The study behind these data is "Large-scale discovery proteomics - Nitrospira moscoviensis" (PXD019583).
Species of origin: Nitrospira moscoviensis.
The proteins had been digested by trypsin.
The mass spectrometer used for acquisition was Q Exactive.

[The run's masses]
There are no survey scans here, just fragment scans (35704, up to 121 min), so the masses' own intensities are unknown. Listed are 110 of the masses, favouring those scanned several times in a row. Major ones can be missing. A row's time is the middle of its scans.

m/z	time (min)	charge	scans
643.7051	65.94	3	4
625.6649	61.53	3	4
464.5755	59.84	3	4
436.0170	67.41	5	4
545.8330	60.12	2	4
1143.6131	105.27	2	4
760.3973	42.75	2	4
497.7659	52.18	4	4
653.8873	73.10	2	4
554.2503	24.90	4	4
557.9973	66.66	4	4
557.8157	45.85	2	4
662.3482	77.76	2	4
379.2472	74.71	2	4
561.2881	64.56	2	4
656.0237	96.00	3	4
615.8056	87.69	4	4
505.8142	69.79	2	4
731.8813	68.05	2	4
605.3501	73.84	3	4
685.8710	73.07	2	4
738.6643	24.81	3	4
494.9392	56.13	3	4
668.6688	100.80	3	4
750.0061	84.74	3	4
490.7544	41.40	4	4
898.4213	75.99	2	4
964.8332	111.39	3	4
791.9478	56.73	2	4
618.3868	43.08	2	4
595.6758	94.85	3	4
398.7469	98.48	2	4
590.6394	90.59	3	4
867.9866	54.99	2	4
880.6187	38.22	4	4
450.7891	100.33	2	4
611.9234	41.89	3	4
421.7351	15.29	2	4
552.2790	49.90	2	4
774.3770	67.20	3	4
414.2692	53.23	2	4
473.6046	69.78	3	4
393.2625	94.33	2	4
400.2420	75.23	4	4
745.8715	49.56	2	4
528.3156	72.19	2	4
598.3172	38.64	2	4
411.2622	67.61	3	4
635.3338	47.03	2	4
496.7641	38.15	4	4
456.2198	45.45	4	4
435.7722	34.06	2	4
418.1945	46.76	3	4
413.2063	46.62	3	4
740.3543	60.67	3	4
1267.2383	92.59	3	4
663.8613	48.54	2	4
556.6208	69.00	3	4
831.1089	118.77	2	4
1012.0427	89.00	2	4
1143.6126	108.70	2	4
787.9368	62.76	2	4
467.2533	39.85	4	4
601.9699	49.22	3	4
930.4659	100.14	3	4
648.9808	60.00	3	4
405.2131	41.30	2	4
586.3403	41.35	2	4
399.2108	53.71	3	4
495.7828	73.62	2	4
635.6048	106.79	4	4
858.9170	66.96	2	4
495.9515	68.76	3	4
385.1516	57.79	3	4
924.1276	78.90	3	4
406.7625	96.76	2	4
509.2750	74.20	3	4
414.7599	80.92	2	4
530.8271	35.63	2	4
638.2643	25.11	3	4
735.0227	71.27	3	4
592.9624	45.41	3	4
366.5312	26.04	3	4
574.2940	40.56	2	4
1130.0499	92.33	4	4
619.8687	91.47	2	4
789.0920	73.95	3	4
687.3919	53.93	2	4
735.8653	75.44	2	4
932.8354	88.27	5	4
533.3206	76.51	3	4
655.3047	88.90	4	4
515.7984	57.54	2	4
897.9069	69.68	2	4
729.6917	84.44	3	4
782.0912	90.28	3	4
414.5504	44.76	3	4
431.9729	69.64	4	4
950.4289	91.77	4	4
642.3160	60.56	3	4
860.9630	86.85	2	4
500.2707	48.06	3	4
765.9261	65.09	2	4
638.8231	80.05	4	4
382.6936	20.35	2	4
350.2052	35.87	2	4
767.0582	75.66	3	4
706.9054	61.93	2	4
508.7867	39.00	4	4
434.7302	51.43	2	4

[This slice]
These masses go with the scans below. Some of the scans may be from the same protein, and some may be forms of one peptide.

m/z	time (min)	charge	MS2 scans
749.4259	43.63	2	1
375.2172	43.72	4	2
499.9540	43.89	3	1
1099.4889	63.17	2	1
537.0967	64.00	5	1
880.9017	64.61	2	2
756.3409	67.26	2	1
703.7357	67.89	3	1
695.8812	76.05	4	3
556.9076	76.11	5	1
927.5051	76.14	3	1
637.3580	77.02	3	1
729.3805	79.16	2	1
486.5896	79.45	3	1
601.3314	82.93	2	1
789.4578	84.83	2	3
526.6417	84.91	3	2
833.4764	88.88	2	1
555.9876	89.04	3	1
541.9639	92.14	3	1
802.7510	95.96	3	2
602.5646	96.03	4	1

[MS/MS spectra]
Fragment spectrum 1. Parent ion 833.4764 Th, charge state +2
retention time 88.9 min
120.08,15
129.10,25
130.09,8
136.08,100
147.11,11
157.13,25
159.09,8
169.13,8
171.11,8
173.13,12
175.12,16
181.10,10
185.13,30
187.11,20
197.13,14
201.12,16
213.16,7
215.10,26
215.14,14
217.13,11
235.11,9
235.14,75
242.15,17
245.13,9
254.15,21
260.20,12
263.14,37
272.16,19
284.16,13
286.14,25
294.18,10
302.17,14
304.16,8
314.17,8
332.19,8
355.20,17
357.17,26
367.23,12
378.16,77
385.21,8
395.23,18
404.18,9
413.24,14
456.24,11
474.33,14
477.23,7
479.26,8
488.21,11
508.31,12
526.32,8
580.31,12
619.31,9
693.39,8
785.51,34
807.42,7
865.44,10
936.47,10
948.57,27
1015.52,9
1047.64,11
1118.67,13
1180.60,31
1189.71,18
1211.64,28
Candidate peptides: {"YVDVAAVYPTITILK": 0.99}
Protein: Mercuric reductase (merA, A0A0K2GIB4)
Peak annotations: 147.11 -> y1; 260.20 -> y2; 474.33 -> y4; 785.51 -> y7; 948.57 -> y8; 1047.64 -> y9; 1118.67 -> y10; 1189.71 -> y11; 263.14 -> b2; 378.16 -> b3; 477.23 -> b4; 619.31 -> b6; 129.10 -> y1-H2O; 130.09 -> y1-NH3; 245.13 -> b2-H2O; 235.14 -> a2; 171.11 -> internal VA; 187.11 -> internal VD-CO; 197.13 -> internal TI-H2O; 215.10 -> internal VD; 215.14 -> internal TI; 242.15 -> internal VAA; 286.14 -> internal DVA; 314.17 -> internal VDV; 357.17 -> internal DVAA; 385.21 -> internal VDVA; 413.24 -> internal PTIT; 526.32 -> internal PTITI; 136.08 -> Y immonium
Likely interfering peptide: ALSLTPFAGDITFNAK [z=2] - 185.13 -> b2; 272.16 -> b3; 332.19 -> y3; 479.26 -> y4; 580.31 -> y5; 693.39 -> y6; 865.44 -> y8; 936.47 -> y9; 1180.60 -> y11

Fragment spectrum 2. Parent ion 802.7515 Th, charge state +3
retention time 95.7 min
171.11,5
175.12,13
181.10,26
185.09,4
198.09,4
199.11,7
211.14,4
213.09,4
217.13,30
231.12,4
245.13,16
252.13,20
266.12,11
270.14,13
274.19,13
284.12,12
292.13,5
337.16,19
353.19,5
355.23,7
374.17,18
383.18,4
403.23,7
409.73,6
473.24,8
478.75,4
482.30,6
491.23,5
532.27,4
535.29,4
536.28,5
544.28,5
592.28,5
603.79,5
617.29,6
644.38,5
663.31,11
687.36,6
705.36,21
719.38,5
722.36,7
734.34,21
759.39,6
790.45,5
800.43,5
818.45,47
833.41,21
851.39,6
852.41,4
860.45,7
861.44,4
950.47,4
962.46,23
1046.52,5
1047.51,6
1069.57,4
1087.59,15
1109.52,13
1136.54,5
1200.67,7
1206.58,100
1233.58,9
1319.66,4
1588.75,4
Candidate peptides: {"GAHAPGTLLPTAIPFEVAMEEVR": 0.99}
Protein: Uncharacterized protein (NITMOv2_1109, A0A0K2G9C6)
Peak annotations: 175.12 -> y1; 274.19 -> y2; 403.23 -> y3; 532.27 -> y4; 663.31 -> y5; 734.34 -> y6; 833.41 -> y7; 962.46 -> y8; 1109.52 -> y9; 1206.58 -> y10; 603.79 -> y10^2+; 1319.66 -> y11; 266.12 -> b3; 337.16 -> b4; 491.23 -> b6; 592.28 -> b7; 705.36 -> b8; 353.19 -> b8^2+; 818.45 -> b9; 409.73 -> b9^2+; 1087.59 -> b12; 1200.67 -> b13; 687.36 -> b8-H2O; 800.43 -> b9-H2O; 1069.57 -> b12-H2O; 535.29 -> b12-H2O^2+; 790.45 -> a9; 171.11 -> internal VA; 181.10 -> internal PT-H2O; 199.11 -> internal PT; 211.14 -> internal LP; 217.13 -> internal PF-CO; 245.13 -> internal PF; 252.13 -> internal PTA-H2O; 270.14 -> internal PTA; 374.17 -> internal PFE; 473.24 -> internal PFEV; 482.30 -> internal PGTLL; 544.28 -> internal PFEVA

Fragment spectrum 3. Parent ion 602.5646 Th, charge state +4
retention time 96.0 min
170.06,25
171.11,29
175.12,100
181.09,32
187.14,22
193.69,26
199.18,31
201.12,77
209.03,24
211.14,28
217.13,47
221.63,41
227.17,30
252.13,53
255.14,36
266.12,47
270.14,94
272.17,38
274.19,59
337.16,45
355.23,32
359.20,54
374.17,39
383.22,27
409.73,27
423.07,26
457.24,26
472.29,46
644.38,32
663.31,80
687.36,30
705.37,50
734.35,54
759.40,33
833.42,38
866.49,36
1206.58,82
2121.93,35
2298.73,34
Candidate peptides: {"GAHAPGTLLPTAIPFEVAMEEVR as its M+1 isotope": 0.90}
Protein: Uncharacterized protein (NITMOv2_1109, A0A0K2G9C6)
Peak annotations: 175.12 -> y1; 274.19 -> y2; 663.31 -> y5; 734.35 -> y6; 833.42 -> y7; 1206.58 -> y10; 266.12 -> b3; 337.16 -> b4; 705.37 -> b8; 409.73 -> b9^2+; 687.36 -> b8-H2O; 252.13 -> internal PTA-H2O; 270.14 -> internal PTA; 374.17 -> internal PFE

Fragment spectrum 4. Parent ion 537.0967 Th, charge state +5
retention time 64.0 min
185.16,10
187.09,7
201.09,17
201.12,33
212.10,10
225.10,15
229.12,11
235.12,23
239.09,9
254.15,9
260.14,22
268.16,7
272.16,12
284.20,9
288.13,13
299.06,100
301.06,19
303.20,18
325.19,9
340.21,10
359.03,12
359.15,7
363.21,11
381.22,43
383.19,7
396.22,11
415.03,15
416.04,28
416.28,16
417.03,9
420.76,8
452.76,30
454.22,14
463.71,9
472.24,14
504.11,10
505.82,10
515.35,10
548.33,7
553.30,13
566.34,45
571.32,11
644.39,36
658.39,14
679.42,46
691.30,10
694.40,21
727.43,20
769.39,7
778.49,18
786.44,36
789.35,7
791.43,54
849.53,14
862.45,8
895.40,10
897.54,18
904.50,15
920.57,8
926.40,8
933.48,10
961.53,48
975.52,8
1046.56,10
Candidate peptides: {"LGTAEVESALVSHPAVAEAAVIGKPHK": 0.90}
Protein: Acetate--CoA ligase (acsA, A0A0K2GF43)
Peak annotations: 381.22 -> y3; 566.34 -> y5; 679.42 -> y6; 340.21 -> y6^2+; 778.49 -> y7; 849.53 -> y8; 920.57 -> y9; 694.40 -> y14^2+; 272.16 -> b3; 472.24 -> b5; 363.21 -> y3-H2O; 254.15 -> b3-H2O; 325.19 -> b4-H2O; 454.22 -> b5-H2O; 553.30 -> b6-H2O; 268.16 -> internal PAV; 359.15 -> internal GTAE
Likely interfering peptide: LGLM[Oxidation]EVLGVK [z=2] - 284.20 -> b3; 303.20 -> y3; 416.28 -> y4; 515.35 -> y5; 644.39 -> y6; 791.43 -> y7; 961.53 -> y9

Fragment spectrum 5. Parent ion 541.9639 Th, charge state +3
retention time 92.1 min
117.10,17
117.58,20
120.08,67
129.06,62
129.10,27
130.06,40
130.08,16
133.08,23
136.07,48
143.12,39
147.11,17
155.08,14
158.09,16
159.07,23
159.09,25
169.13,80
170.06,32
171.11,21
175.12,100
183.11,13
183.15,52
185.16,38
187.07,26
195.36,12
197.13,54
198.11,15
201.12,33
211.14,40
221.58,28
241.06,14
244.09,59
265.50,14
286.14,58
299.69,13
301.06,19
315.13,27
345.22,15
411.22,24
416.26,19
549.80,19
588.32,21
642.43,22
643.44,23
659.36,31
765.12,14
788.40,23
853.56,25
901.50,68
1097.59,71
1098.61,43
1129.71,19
Candidate peptides: {"GADAVIPVLEAYLHR": 0.99}
Protein: nicotinamidase (pncA, A0A0K2GGY0)
Peak annotations: 175.12 -> y1; 588.32 -> y4; 659.36 -> y5; 788.40 -> y6; 901.50 -> y7; 1097.59 -> y9; 129.06 -> b2; 244.09 -> b3; 315.13 -> b4; 158.09 -> y1-NH3; 286.14 -> internal DAV; 136.07 -> Y immonium

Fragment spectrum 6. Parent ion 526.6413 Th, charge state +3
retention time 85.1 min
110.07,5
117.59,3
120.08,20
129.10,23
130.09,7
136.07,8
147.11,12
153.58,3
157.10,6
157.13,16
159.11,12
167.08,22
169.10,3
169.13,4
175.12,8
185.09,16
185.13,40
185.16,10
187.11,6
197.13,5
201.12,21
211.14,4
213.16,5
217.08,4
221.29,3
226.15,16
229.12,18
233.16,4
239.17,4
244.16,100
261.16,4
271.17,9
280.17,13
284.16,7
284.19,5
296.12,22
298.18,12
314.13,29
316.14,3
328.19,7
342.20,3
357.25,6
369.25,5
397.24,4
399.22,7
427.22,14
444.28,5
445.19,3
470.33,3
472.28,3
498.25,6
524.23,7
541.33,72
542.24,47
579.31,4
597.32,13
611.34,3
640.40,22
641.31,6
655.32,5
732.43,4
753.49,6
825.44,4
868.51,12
Candidate peptides: {"IAVPSEIDIVPSLPK": 0.99}
Protein: Acetate--CoA ligase (acsA, A0A0K2GF43)
Peak annotations: 147.11 -> y1; 244.16 -> y2; 357.25 -> y3; 444.28 -> y4; 541.33 -> y5; 271.17 -> y5^2+; 640.40 -> y6; 753.49 -> y7; 868.51 -> y8; 185.13 -> b2; 284.19 -> b3; 597.32 -> b6; 825.44 -> b8; 129.10 -> y1-H2O; 130.09 -> y1-NH3; 226.15 -> y2-H2O; 579.31 -> b6-H2O; 157.13 -> a2; 157.10 -> internal PS-CO; 167.08 -> internal PS-H2O; 169.13 -> internal VP-CO; 185.09 -> internal PS; 185.16 -> internal IV-CO; 197.13 -> internal VP; 201.12 -> internal SL; 211.14 -> internal LP; 213.16 -> internal IV; 217.08 -> internal SE; 229.12 -> internal ID; 280.17 -> internal PSL-H2O; 284.16 -> internal VPS; 296.12 -> internal PSE-H2O; 298.18 -> internal PSL; 314.13 -> internal PSE; 328.19 -> internal DIV; 342.20 -> internal IDI; 397.24 -> internal IVPS; 427.22 -> internal PSEI; 445.19 -> internal SEID; 542.24 -> internal PSEID; 655.32 -> internal PSEIDI

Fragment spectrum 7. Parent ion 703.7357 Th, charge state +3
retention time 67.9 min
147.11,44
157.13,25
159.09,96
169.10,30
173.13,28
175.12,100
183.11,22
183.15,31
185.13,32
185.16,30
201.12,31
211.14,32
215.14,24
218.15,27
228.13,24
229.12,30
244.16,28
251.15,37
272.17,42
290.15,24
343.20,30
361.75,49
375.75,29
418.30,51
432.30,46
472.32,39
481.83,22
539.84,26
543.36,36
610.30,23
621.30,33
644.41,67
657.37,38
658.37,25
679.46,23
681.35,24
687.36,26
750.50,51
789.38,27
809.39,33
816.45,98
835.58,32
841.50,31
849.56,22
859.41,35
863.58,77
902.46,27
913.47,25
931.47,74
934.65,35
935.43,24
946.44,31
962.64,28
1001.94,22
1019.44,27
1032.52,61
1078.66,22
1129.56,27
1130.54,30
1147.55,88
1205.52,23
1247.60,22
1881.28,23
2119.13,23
Candidate peptides: {"AKRPILALVDTDGDTAAILR": 0.99}
Protein: Uncharacterized protein (NITMOv2_3383, A0A0K2GFN5)
Peak annotations: 175.12 -> y1; 472.32 -> y4; 543.36 -> y5; 644.41 -> y6; 816.45 -> y8; 931.47 -> y9; 1032.52 -> y10; 1147.55 -> y11; 679.46 -> b6; 750.50 -> b7; 375.75 -> b7^2+; 863.58 -> b8; 432.30 -> b8^2+; 962.64 -> b9; 481.83 -> b9^2+; 913.47 -> y9-H2O; 1129.56 -> y11-H2O; 1130.54 -> y11-NH3; 183.11 -> b2-NH3; 218.15 -> b4-H2O^2+; 835.58 -> a8; 934.65 -> a9; 157.13 -> internal LA-CO; 183.15 -> internal PI-CO; 185.13 -> internal LA; 211.14 -> internal PI

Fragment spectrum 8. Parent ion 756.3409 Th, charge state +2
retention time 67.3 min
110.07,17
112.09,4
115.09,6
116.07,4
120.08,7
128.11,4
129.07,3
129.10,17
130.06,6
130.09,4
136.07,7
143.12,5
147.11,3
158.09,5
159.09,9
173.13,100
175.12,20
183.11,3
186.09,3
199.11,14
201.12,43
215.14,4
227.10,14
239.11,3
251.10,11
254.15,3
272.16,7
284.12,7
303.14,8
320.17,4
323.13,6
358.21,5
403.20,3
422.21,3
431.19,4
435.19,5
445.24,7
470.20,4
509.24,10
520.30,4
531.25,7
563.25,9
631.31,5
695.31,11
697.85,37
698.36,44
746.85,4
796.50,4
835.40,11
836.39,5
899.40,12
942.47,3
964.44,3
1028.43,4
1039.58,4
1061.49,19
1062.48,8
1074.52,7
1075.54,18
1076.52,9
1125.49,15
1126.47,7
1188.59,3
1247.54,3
Candidate peptides: {"SIADPEGFWSGM[Oxidation]AK": 0.99}
Protein: Acetate--CoA ligase (acsA, A0A0K2GF43)
Peak annotations: 147.11 -> y1; 422.21 -> y4; 509.24 -> y5; 695.31 -> y6; 899.40 -> y8; 1125.49 -> y10; 563.25 -> y10^2+; 201.12 -> b2; 272.16 -> b3; 129.10 -> y1-H2O; 130.09 -> y1-NH3; 358.21 -> y4-CH4SO; 445.24 -> y5-CH4SO; 631.31 -> y6-CH4SO; 835.40 -> y8-CH4SO; 183.11 -> b2-H2O; 254.15 -> b3-H2O; 173.13 -> a2; 284.12 -> internal ADP; 431.19 -> internal PEGF; 120.08 -> F immonium; 159.09 -> W immonium

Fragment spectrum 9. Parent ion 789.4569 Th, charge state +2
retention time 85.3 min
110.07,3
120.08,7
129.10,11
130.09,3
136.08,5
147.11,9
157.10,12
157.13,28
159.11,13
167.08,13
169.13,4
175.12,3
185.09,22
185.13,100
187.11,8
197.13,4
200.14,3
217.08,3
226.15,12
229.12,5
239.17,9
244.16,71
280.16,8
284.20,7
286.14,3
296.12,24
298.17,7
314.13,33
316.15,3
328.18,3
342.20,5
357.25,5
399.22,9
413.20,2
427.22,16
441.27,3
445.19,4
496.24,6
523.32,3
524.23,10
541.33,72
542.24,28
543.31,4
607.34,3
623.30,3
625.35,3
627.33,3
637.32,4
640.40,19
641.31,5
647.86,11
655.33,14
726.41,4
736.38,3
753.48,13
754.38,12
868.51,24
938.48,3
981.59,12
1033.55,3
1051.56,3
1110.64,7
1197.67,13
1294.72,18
Same neutral mass as scan 6, in a different charge state and at about the same time. The peaks in common include scan 6's b3, y1, y2, y3, y5, y6, y7 and y8.
Candidate peptides: {"IAVPSEIDIVPSLPK": 0.99}
Protein: Acetate--CoA ligase (acsA, A0A0K2GF43)
Peak annotations: 147.11 -> y1; 244.16 -> y2; 357.25 -> y3; 541.33 -> y5; 640.40 -> y6; 753.48 -> y7; 868.51 -> y8; 981.59 -> y9; 1110.64 -> y10; 1197.67 -> y11; 1294.72 -> y12; 647.86 -> y12^2+; 185.13 -> b2; 284.20 -> b3; 129.10 -> y1-H2O; 130.09 -> y1-NH3; 226.15 -> y2-H2O; 523.32 -> y5-H2O; 157.13 -> a2; 157.10 -> internal PS-CO; 167.08 -> internal PS-H2O; 169.13 -> internal VP-CO; 185.09 -> internal PS; 197.13 -> internal VP; 217.08 -> internal SE; 229.12 -> internal ID; 280.16 -> internal PSL-H2O; 296.12 -> internal PSE-H2O; 298.17 -> internal PSL; 314.13 -> internal PSE; 328.18 -> internal DIV; 342.20 -> internal IDI; 413.20 -> internal VPSE; 427.22 -> internal PSEI; 441.27 -> internal IDIV; 445.19 -> internal SEID; 542.24 -> internal PSEID; 655.33 -> internal PSEIDI

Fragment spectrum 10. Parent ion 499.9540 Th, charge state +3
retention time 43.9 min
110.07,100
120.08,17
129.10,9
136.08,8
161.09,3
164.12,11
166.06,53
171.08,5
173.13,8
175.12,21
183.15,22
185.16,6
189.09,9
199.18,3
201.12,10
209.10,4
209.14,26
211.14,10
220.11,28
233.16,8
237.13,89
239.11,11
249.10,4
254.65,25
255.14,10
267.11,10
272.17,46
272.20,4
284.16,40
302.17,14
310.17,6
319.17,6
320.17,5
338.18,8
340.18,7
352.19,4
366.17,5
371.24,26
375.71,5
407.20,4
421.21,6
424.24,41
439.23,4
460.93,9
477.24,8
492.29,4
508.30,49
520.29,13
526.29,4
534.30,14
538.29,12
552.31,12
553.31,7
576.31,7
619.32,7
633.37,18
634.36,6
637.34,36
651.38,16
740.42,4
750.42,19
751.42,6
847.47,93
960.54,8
Candidate peptides: {"VHTSLLPLEHVPR": 0.99}
Protein: Mercuric reductase (merA, A0A0K2GIB4)
Peak annotations: 175.12 -> y1; 272.17 -> y2; 371.24 -> y3; 508.30 -> y4; 254.65 -> y4^2+; 637.34 -> y5; 319.17 -> y5^2+; 750.42 -> y6; 375.71 -> y6^2+; 847.47 -> y7; 424.24 -> y7^2+; 237.13 -> b2; 338.18 -> b3; 538.29 -> b5; 651.38 -> b6; 255.14 -> y2-NH3; 619.32 -> y5-H2O; 310.17 -> y5-H2O^2+; 320.17 -> b3-H2O; 407.20 -> b4-H2O; 520.29 -> b5-H2O; 633.37 -> b6-H2O; 209.14 -> a2; 161.09 -> internal TS-CO; 171.08 -> internal TS-H2O; 173.13 -> internal SL-CO; 183.15 -> internal LP-CO; 189.09 -> internal TS; 201.12 -> internal SL; 211.14 -> internal LP; 239.11 -> internal HT; 249.10 -> internal EH-H2O; 267.11 -> internal EH; 284.16 -> internal TSL-H2O; 302.17 -> internal TSL; 340.18 -> internal PLE; 366.17 -> internal EHV; 439.23 -> internal HTSL; 477.24 -> internal PLEH; 576.31 -> internal PLEHV; 110.07 -> H immonium

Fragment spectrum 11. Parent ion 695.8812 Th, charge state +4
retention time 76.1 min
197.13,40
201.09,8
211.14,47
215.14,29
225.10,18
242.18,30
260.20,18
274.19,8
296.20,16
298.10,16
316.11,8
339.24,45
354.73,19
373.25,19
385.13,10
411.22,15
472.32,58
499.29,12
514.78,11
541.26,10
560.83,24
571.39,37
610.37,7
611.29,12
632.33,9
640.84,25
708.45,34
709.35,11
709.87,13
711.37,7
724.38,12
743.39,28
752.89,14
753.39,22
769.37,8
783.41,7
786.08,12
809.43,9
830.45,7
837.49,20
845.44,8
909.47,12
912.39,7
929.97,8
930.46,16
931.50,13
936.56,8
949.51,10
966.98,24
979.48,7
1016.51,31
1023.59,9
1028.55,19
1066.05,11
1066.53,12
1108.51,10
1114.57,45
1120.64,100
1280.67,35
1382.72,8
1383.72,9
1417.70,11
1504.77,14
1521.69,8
Candidate peptides: {"TIPLKPVVDEALSHC[Carbamidomethyl]PSVEHVVVVR": 0.99}
Protein: Acetate--CoA ligase (acsA, A0A0K2GF43)
Peak annotations: 274.19 -> y2; 373.25 -> y3; 472.32 -> y4; 571.39 -> y5; 708.45 -> y6; 354.73 -> y6^2+; 837.49 -> y7; 936.56 -> y8; 1023.59 -> y9; 1120.64 -> y10; 560.83 -> y10^2+; 1280.67 -> y11; 640.84 -> y11^2+; 1504.77 -> y13; 752.89 -> y13^2+; 809.43 -> y14^2+; 909.47 -> y16^2+; 966.98 -> y17^2+; 1016.51 -> y18^2+; 1066.05 -> y19^2+; 1114.57 -> y20^2+; 743.39 -> y20^3+; 786.08 -> y21^3+; 215.14 -> b2; 632.33 -> y11-NH3^2+; 197.13 -> b2-H2O; 201.09 -> internal EA; 211.14 -> internal IP; 225.10 -> internal SH; 242.18 -> internal LK; 296.20 -> internal PVV; 298.10 -> internal HC[Carbamidomethyl]; 316.11 -> internal DEA; 339.24 -> internal PLK; 385.13 -> internal SHC[Carbamidomethyl]; 411.22 -> internal PVVD; 753.39 -> y13^2+ 13C

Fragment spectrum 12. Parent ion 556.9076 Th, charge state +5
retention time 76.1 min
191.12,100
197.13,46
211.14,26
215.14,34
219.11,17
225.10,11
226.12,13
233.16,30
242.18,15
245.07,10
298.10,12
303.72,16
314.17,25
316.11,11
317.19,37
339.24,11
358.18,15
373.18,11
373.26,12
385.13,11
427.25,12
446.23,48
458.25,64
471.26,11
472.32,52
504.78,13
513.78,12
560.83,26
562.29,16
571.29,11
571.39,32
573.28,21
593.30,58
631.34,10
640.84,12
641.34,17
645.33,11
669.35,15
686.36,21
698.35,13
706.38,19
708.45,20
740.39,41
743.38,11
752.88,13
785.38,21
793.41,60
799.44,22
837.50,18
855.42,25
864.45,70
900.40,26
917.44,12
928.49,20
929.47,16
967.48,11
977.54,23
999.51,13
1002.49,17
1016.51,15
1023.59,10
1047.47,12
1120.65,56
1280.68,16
Same neutral mass as scan 11, at another charge and at about the same time. Shared peaks include that scan's y9, y10, y10^2+, y11, y11^2+, y13^2+, y18^2+ and y20^3+.
Candidate peptides: {"TIPLKPVVDEALSHC[Carbamidomethyl]PSVEHVVVVR": 0.99}
Protein: Acetate--CoA ligase (acsA, A0A0K2GF43)
Peak annotations: 373.26 -> y3; 472.32 -> y4; 571.39 -> y5; 708.45 -> y6; 837.50 -> y7; 1023.59 -> y9; 1120.65 -> y10; 560.83 -> y10^2+; 1280.68 -> y11; 640.84 -> y11^2+; 752.88 -> y13^2+; 1016.51 -> y18^2+; 743.38 -> y20^3+; 215.14 -> b2; 197.13 -> b2-H2O; 314.17 -> internal VVD; 316.11 -> internal DEA; 339.24 -> internal PLK; 385.13 -> internal SHC[Carbamidomethyl]; 641.34 -> y11^2+ 13C
Likely interfering peptide: AFDTRPVESDKLASLFEAAR [z=4] - 219.11 -> b2; 317.19 -> y3; 446.23 -> y4; 593.30 -> y5; 706.38 -> y6; 793.41 -> y7; 864.45 -> y8; 977.54 -> y9

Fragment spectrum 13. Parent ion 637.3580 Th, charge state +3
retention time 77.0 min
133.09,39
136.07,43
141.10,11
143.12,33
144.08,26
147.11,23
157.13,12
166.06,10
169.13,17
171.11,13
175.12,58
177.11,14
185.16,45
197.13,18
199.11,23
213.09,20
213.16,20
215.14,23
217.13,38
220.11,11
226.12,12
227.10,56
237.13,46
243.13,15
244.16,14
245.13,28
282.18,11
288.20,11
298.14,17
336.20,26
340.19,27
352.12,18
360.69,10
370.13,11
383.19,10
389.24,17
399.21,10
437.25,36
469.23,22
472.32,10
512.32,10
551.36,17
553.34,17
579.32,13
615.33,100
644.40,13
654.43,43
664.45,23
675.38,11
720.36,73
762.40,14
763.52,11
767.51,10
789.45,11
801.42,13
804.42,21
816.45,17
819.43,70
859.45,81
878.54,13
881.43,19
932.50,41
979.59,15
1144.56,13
Against scan 7, the neutral mass is about 199.13 Da lighter. The peaks in common include scan 7's y1, y4, y6 and y8. Moved by the same mass: scan 7's b7 to 551.36 (b5 here), b8 to 664.45 (b6 here), b9 to 763.52 (b7 here).
Candidate peptides: {"RPILALVDTDGDTAAILR": 0.90}
Protein: Uncharacterized protein (NITMOv2_3383, A0A0K2GFN5)
Peak annotations: 175.12 -> y1; 288.20 -> y2; 472.32 -> y4; 644.40 -> y6; 816.45 -> y8; 551.36 -> b5; 664.45 -> b6; 763.52 -> b7; 878.54 -> b8; 979.59 -> b9; 237.13 -> b2-NH3

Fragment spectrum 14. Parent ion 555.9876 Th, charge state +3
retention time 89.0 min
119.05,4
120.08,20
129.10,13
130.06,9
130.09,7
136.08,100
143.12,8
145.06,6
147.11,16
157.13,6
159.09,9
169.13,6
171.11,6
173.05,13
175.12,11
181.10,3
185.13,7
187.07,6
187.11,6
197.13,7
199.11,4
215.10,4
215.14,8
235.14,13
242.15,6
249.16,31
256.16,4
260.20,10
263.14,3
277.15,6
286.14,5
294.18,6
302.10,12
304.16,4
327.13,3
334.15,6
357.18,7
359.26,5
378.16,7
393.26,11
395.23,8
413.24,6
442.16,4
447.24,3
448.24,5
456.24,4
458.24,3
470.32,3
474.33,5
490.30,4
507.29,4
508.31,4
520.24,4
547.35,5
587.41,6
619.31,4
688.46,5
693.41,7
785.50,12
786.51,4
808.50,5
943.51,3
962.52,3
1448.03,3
Same neutral mass as scan 1, at another charge and at about the same time. The peaks in common include that scan's b2, b3, b6, y1, y2, y4 and y7.
Candidate peptides: {"YVDVAAVYPTITILK": 0.90}
Protein: Mercuric reductase (merA, A0A0K2GIB4)
Peak annotations: 147.11 -> y1; 260.20 -> y2; 474.33 -> y4; 587.41 -> y5; 688.46 -> y6; 785.50 -> y7; 393.26 -> y7^2+; 263.14 -> b2; 378.16 -> b3; 619.31 -> b6; 129.10 -> y1-H2O; 130.09 -> y1-NH3; 693.41 -> y13-H2O^2+; 235.14 -> a2; 242.15 -> internal VAA; 286.14 -> internal DVA; 357.18 -> internal DVAA; 413.24 -> internal PTIT; 136.08 -> Y immonium

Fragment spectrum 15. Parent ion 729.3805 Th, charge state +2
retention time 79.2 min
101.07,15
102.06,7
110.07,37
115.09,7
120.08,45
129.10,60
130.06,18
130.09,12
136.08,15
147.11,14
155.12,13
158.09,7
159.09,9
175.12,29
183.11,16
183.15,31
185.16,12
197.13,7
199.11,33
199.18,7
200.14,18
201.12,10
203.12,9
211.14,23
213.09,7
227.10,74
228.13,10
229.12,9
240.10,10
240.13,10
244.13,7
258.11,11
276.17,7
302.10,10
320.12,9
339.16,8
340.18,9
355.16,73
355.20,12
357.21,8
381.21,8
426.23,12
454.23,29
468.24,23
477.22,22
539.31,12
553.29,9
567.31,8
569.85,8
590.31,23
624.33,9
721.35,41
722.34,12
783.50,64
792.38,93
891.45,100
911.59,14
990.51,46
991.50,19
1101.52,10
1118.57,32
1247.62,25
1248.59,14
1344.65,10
Candidate peptides: {"IPEQVVAMLAC[Carbamidomethyl]AR": 0.99}
Protein: Acetate--CoA ligase (acsA, A0A0K2GF43)
Peak annotations: 175.12 -> y1; 477.22 -> y4; 590.31 -> y5; 721.35 -> y6; 792.38 -> y7; 891.45 -> y8; 990.51 -> y9; 1118.57 -> y10; 1247.62 -> y11; 1344.65 -> y12; 211.14 -> b2; 340.18 -> b3; 468.24 -> b4; 567.31 -> b5; 158.09 -> y1-NH3; 183.15 -> a2; 539.31 -> a5; 355.16 -> internal PEQ; 454.23 -> internal PEQV; 624.33 -> internal PEQVVA; 101.07 -> Q immonium; 102.06 -> E immonium

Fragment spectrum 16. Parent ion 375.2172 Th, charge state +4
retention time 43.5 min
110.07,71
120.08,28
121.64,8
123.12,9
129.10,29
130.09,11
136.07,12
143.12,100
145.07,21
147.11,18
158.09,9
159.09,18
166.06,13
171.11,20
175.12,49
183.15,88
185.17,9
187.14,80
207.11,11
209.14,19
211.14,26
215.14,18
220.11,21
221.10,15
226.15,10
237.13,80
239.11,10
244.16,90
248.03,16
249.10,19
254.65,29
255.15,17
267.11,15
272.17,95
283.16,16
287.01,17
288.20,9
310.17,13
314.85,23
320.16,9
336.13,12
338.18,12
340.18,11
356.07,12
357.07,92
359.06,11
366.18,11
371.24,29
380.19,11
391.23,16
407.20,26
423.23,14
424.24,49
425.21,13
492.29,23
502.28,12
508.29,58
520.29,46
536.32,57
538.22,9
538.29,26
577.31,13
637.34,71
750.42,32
The same neutral mass as scan 10, in a different charge state and at about the same time. The peaks in common include scan 10's y1, y2, y3, y4, y4^2+, y5, y6 and y7^2+.
Candidate peptides: {"VHTSLLPLEHVPR": 0.99}
Protein: Mercuric reductase (merA, A0A0K2GIB4)
Peak annotations: 175.12 -> y1; 272.17 -> y2; 371.24 -> y3; 508.29 -> y4; 254.65 -> y4^2+; 637.34 -> y5; 750.42 -> y6; 424.24 -> y7^2+; 283.16 -> y7^3+; 237.13 -> b2; 338.18 -> b3; 425.21 -> b4; 538.29 -> b5; 158.09 -> y1-NH3; 255.15 -> y2-NH3; 310.17 -> y5-H2O^2+; 407.20 -> b4-H2O; 520.29 -> b5-H2O; 209.14 -> a2; 183.15 -> internal LP-CO; 211.14 -> internal LP; 221.10 -> internal HT-H2O; 239.11 -> internal HT; 249.10 -> internal EH-H2O; 267.11 -> internal EH; 340.18 -> internal PLE; 380.19 -> internal LEH; 110.07 -> H immonium

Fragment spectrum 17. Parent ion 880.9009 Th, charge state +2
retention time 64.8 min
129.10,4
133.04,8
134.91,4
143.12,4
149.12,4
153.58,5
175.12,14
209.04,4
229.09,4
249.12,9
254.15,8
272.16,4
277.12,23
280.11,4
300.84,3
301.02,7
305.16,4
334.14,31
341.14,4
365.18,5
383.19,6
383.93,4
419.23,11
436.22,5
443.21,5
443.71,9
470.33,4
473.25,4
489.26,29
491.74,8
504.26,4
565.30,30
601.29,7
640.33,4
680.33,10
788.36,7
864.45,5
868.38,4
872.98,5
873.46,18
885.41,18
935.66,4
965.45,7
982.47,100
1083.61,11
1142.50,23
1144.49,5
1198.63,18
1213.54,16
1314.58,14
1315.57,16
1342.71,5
Candidate peptides: {"FEGLTAC[Carbamidomethyl]PPPSDWQR": 0.99}
Protein: Mercuric reductase (merA, A0A0K2GIB4)
Peak annotations: 175.12 -> y1; 489.26 -> y3; 788.36 -> y6; 885.41 -> y7; 443.21 -> y7^2+; 982.47 -> y8; 491.74 -> y8^2+; 1142.50 -> y9; 1213.54 -> y10; 1314.58 -> y11; 277.12 -> b2; 334.14 -> b3; 868.38 -> y7-NH3; 965.45 -> y8-NH3; 601.29 -> b6-H2O; 249.12 -> a2; 254.15 -> internal GLT-H2O; 272.16 -> internal GLT; 133.04 -> C(cam) immonium

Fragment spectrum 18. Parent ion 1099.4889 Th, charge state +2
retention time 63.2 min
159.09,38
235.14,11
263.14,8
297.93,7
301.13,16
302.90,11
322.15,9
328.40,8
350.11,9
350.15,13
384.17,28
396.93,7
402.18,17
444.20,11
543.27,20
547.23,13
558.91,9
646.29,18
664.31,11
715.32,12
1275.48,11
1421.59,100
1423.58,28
Candidate peptides: {"VYWNTIPNC[Carbamidomethyl]YTAGDVC[Carbamidomethyl]HK": 0.90}
Protein: Acetate--CoA ligase (acsA, A0A0K2GF43)
Peak annotations: 444.20 -> y3; 543.27 -> y4; 715.32 -> y6; 1421.59 -> y12; 263.14 -> b2; 664.31 -> b5; 646.29 -> b5-H2O; 235.14 -> a2; 301.13 -> internal WN; 350.15 -> internal YW; 384.17 -> internal WNT-H2O; 402.18 -> internal WNT; 159.09 -> W immonium

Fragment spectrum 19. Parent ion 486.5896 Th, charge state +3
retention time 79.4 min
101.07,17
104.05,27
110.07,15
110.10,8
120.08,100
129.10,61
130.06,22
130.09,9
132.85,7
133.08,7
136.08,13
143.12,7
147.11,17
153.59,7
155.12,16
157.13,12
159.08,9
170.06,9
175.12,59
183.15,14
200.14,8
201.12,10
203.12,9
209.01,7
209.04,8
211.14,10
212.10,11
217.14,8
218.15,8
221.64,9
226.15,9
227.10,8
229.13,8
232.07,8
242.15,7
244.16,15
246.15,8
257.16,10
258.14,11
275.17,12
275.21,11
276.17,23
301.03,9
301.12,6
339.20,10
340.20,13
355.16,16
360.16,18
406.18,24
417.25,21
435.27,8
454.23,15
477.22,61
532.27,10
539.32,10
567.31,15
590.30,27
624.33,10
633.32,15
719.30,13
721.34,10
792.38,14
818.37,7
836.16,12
Same neutral mass as scan 15, in a different charge state and at about the same time. Shared peaks include that scan's b2, b5, y1, y4, y5, y6 and y7.
Candidate peptides: {"IPEQVVAMLAC[Carbamidomethyl]AR": 0.99}
Protein: Acetate--CoA ligase (acsA, A0A0K2GF43)
Peak annotations: 175.12 -> y1; 246.15 -> y2; 406.18 -> y3; 477.22 -> y4; 590.30 -> y5; 721.34 -> y6; 792.38 -> y7; 211.14 -> b2; 567.31 -> b5; 229.13 -> y2-NH3; 183.15 -> a2; 539.32 -> a5; 355.16 -> internal PEQ; 454.23 -> internal PEQV; 624.33 -> internal PEQVVA; 101.07 -> Q immonium; 104.05 -> M immonium

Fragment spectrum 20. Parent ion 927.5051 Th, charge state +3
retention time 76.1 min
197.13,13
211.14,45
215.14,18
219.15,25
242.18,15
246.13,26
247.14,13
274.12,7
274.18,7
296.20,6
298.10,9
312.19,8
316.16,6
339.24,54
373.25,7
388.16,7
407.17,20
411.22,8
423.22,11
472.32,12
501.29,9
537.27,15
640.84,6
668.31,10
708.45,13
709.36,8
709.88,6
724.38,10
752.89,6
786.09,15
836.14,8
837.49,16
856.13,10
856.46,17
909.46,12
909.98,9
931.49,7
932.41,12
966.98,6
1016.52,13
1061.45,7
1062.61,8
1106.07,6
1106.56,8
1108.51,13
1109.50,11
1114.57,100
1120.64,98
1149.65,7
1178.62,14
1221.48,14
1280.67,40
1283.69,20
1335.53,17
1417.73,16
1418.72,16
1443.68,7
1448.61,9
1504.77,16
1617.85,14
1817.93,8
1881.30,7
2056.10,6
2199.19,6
Same neutral mass as scan 11, at another charge and at about the same time. The peaks in common include that scan's y11, y11^2+, y13, y13^2+, y16^2+, y17^2+, y18^2+ and y20^2+.
Candidate peptides: {"TIPLKPVVDEALSHC[Carbamidomethyl]PSVEHVVVVR": 0.99}
Protein: Acetate--CoA ligase (acsA, A0A0K2GF43)
Peak annotations: 274.18 -> y2; 373.25 -> y3; 472.32 -> y4; 708.45 -> y6; 837.49 -> y7; 1120.64 -> y10; 1280.67 -> y11; 640.84 -> y11^2+; 1417.73 -> y12; 709.36 -> y12^2+; 1504.77 -> y13; 752.89 -> y13^2+; 1617.85 -> y14; 1817.93 -> y16; 909.46 -> y16^2+; 966.98 -> y17^2+; 1016.52 -> y18^2+; 1114.57 -> y20^2+; 1178.62 -> y21^2+; 1283.69 -> y23^2+; 215.14 -> b2; 312.19 -> b3; 1106.07 -> y20-NH3^2+; 197.13 -> b2-H2O; 211.14 -> internal IP; 242.18 -> internal LK; 296.20 -> internal PVV; 298.10 -> internal HC[Carbamidomethyl]; 339.24 -> internal PLK; 411.22 -> internal PVVD; 1418.72 -> y12 13C

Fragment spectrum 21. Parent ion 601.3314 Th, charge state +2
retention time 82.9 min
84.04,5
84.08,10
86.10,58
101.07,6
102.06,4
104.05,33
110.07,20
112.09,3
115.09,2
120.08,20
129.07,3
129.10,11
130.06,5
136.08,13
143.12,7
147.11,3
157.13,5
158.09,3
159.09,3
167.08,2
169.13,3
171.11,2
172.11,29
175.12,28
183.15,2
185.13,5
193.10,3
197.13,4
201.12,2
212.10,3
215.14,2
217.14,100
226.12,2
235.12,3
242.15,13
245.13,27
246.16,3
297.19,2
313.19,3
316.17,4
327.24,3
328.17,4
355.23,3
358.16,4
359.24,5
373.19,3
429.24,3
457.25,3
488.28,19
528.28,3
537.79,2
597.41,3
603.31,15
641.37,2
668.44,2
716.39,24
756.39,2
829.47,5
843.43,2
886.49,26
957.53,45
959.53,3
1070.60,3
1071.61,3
Candidate peptides: {"MLAGLLDEIAR": 0.99}
Protein: Uncharacterized protein (NITMOv2_3383, A0A0K2GFN5)
Peak annotations: 175.12 -> y1; 246.16 -> y2; 359.24 -> y3; 488.28 -> y4; 603.31 -> y5; 716.39 -> y6; 829.47 -> y7; 886.49 -> y8; 957.53 -> y9; 245.13 -> b2; 316.17 -> b3; 373.19 -> b4; 843.43 -> b8; 158.09 -> y1-NH3; 217.14 -> a2; 101.07 -> internal AG-CO; 129.07 -> internal AG; 143.12 -> internal GL-CO; 157.13 -> internal LA-CO; 171.11 -> internal GL; 185.13 -> internal LA; 242.15 -> internal LAG; 355.23 -> internal LAGL; 358.16 -> internal LDE; 84.04 -> E-H2O immonium; 86.10 -> L/I immonium; 102.06 -> E immonium; 104.05 -> M immonium; 112.09 -> R-NH3 immonium

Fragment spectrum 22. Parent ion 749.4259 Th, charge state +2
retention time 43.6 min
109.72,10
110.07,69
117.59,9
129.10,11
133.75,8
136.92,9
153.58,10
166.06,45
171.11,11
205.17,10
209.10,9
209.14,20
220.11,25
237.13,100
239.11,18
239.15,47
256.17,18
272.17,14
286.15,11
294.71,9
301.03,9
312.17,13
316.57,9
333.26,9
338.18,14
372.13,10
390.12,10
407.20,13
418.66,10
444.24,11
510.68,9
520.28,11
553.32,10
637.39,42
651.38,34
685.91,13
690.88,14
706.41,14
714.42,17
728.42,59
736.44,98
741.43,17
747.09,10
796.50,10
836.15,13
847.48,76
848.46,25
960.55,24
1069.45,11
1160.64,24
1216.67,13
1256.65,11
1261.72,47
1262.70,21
Same neutral mass as scan 16, at another charge and at about the same time. Shared peaks include that scan's b2, b3 and y2.
Candidate peptides: {"VHTSLLPLEHVPR": 0.90}
Protein: Mercuric reductase (merA, A0A0K2GIB4)
Peak annotations: 272.17 -> y2; 847.48 -> y7; 960.55 -> y8; 1261.72 -> y11; 237.13 -> b2; 338.18 -> b3; 651.38 -> b6; 690.88 -> y12-H2O^2+; 407.20 -> b4-H2O; 520.28 -> b5-H2O; 209.14 -> a2; 110.07 -> H immonium

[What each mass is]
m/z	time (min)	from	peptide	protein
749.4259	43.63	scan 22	VHTSLLPLEHVPR	merA
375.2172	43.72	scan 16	VHTSLLPLEHVPR	merA
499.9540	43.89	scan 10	VHTSLLPLEHVPR	merA
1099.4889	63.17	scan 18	VYWNTIPNC[Carbamidomethyl]YTAGDVC[Carbamidomethyl]HK	acsA
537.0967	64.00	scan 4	LGTAEVESALVSHPAVAEAAVIGKPHK	acsA
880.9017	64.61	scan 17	FEGLTAC[Carbamidomethyl]PPPSDWQR	merA
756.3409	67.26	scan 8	SIADPEGFWSGM[Oxidation]AK	acsA
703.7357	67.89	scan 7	AKRPILALVDTDGDTAAILR	Uncharacterized protein (A0A0K2GFN5)
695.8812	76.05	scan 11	TIPLKPVVDEALSHC[Carbamidomethyl]PSVEHVVVVR	acsA
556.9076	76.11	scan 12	TIPLKPVVDEALSHC[Carbamidomethyl]PSVEHVVVVR	acsA
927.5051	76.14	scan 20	TIPLKPVVDEALSHC[Carbamidomethyl]PSVEHVVVVR	acsA
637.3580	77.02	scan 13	RPILALVDTDGDTAAILR	Uncharacterized protein (A0A0K2GFN5)
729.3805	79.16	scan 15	IPEQVVAMLAC[Carbamidomethyl]AR	acsA
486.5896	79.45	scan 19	IPEQVVAMLAC[Carbamidomethyl]AR	acsA
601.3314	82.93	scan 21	MLAGLLDEIAR	Uncharacterized protein (A0A0K2GFN5)
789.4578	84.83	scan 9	IAVPSEIDIVPSLPK	acsA
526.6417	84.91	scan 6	IAVPSEIDIVPSLPK	acsA
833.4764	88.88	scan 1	YVDVAAVYPTITILK	merA
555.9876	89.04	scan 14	YVDVAAVYPTITILK	merA
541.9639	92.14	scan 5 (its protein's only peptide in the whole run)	GADAVIPVLEAYLHR	pncA (rests on one peptide)
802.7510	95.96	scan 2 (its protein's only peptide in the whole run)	GAHAPGTLLPTAIPFEVAMEEVR	Uncharacterized protein (A0A0K2G9C6) (rests on one peptide)
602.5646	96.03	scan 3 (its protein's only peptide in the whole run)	GAHAPGTLLPTAIPFEVAMEEVR as its M+1 isotope	Uncharacterized protein (A0A0K2G9C6) (rests on one peptide)

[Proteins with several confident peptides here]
- Scans 1, 10, 14, 16, 17 and 22: 3 peptides of Mercuric reductase (merA, A0A0K2GIB4). These scans cover residues 155-169, 186-200 and 457-469 of its 554 residues.
- Scans 4, 6, 8, 9, 11, 12, 15, 18, 19 and 20: 6 peptides of Acetate--CoA ligase (acsA, A0A0K2GF43). These scans cover residues 37-50, 144-156, 197-221, 484-501, 524-550 and 587-601 of its 629 residues.
- Scans 7, 13 and 21: 3 peptides of Uncharacterized protein (NITMOv2_3383, A0A0K2GFN5). These scans cover residues 342-361 and 412-422 of its 424 residues.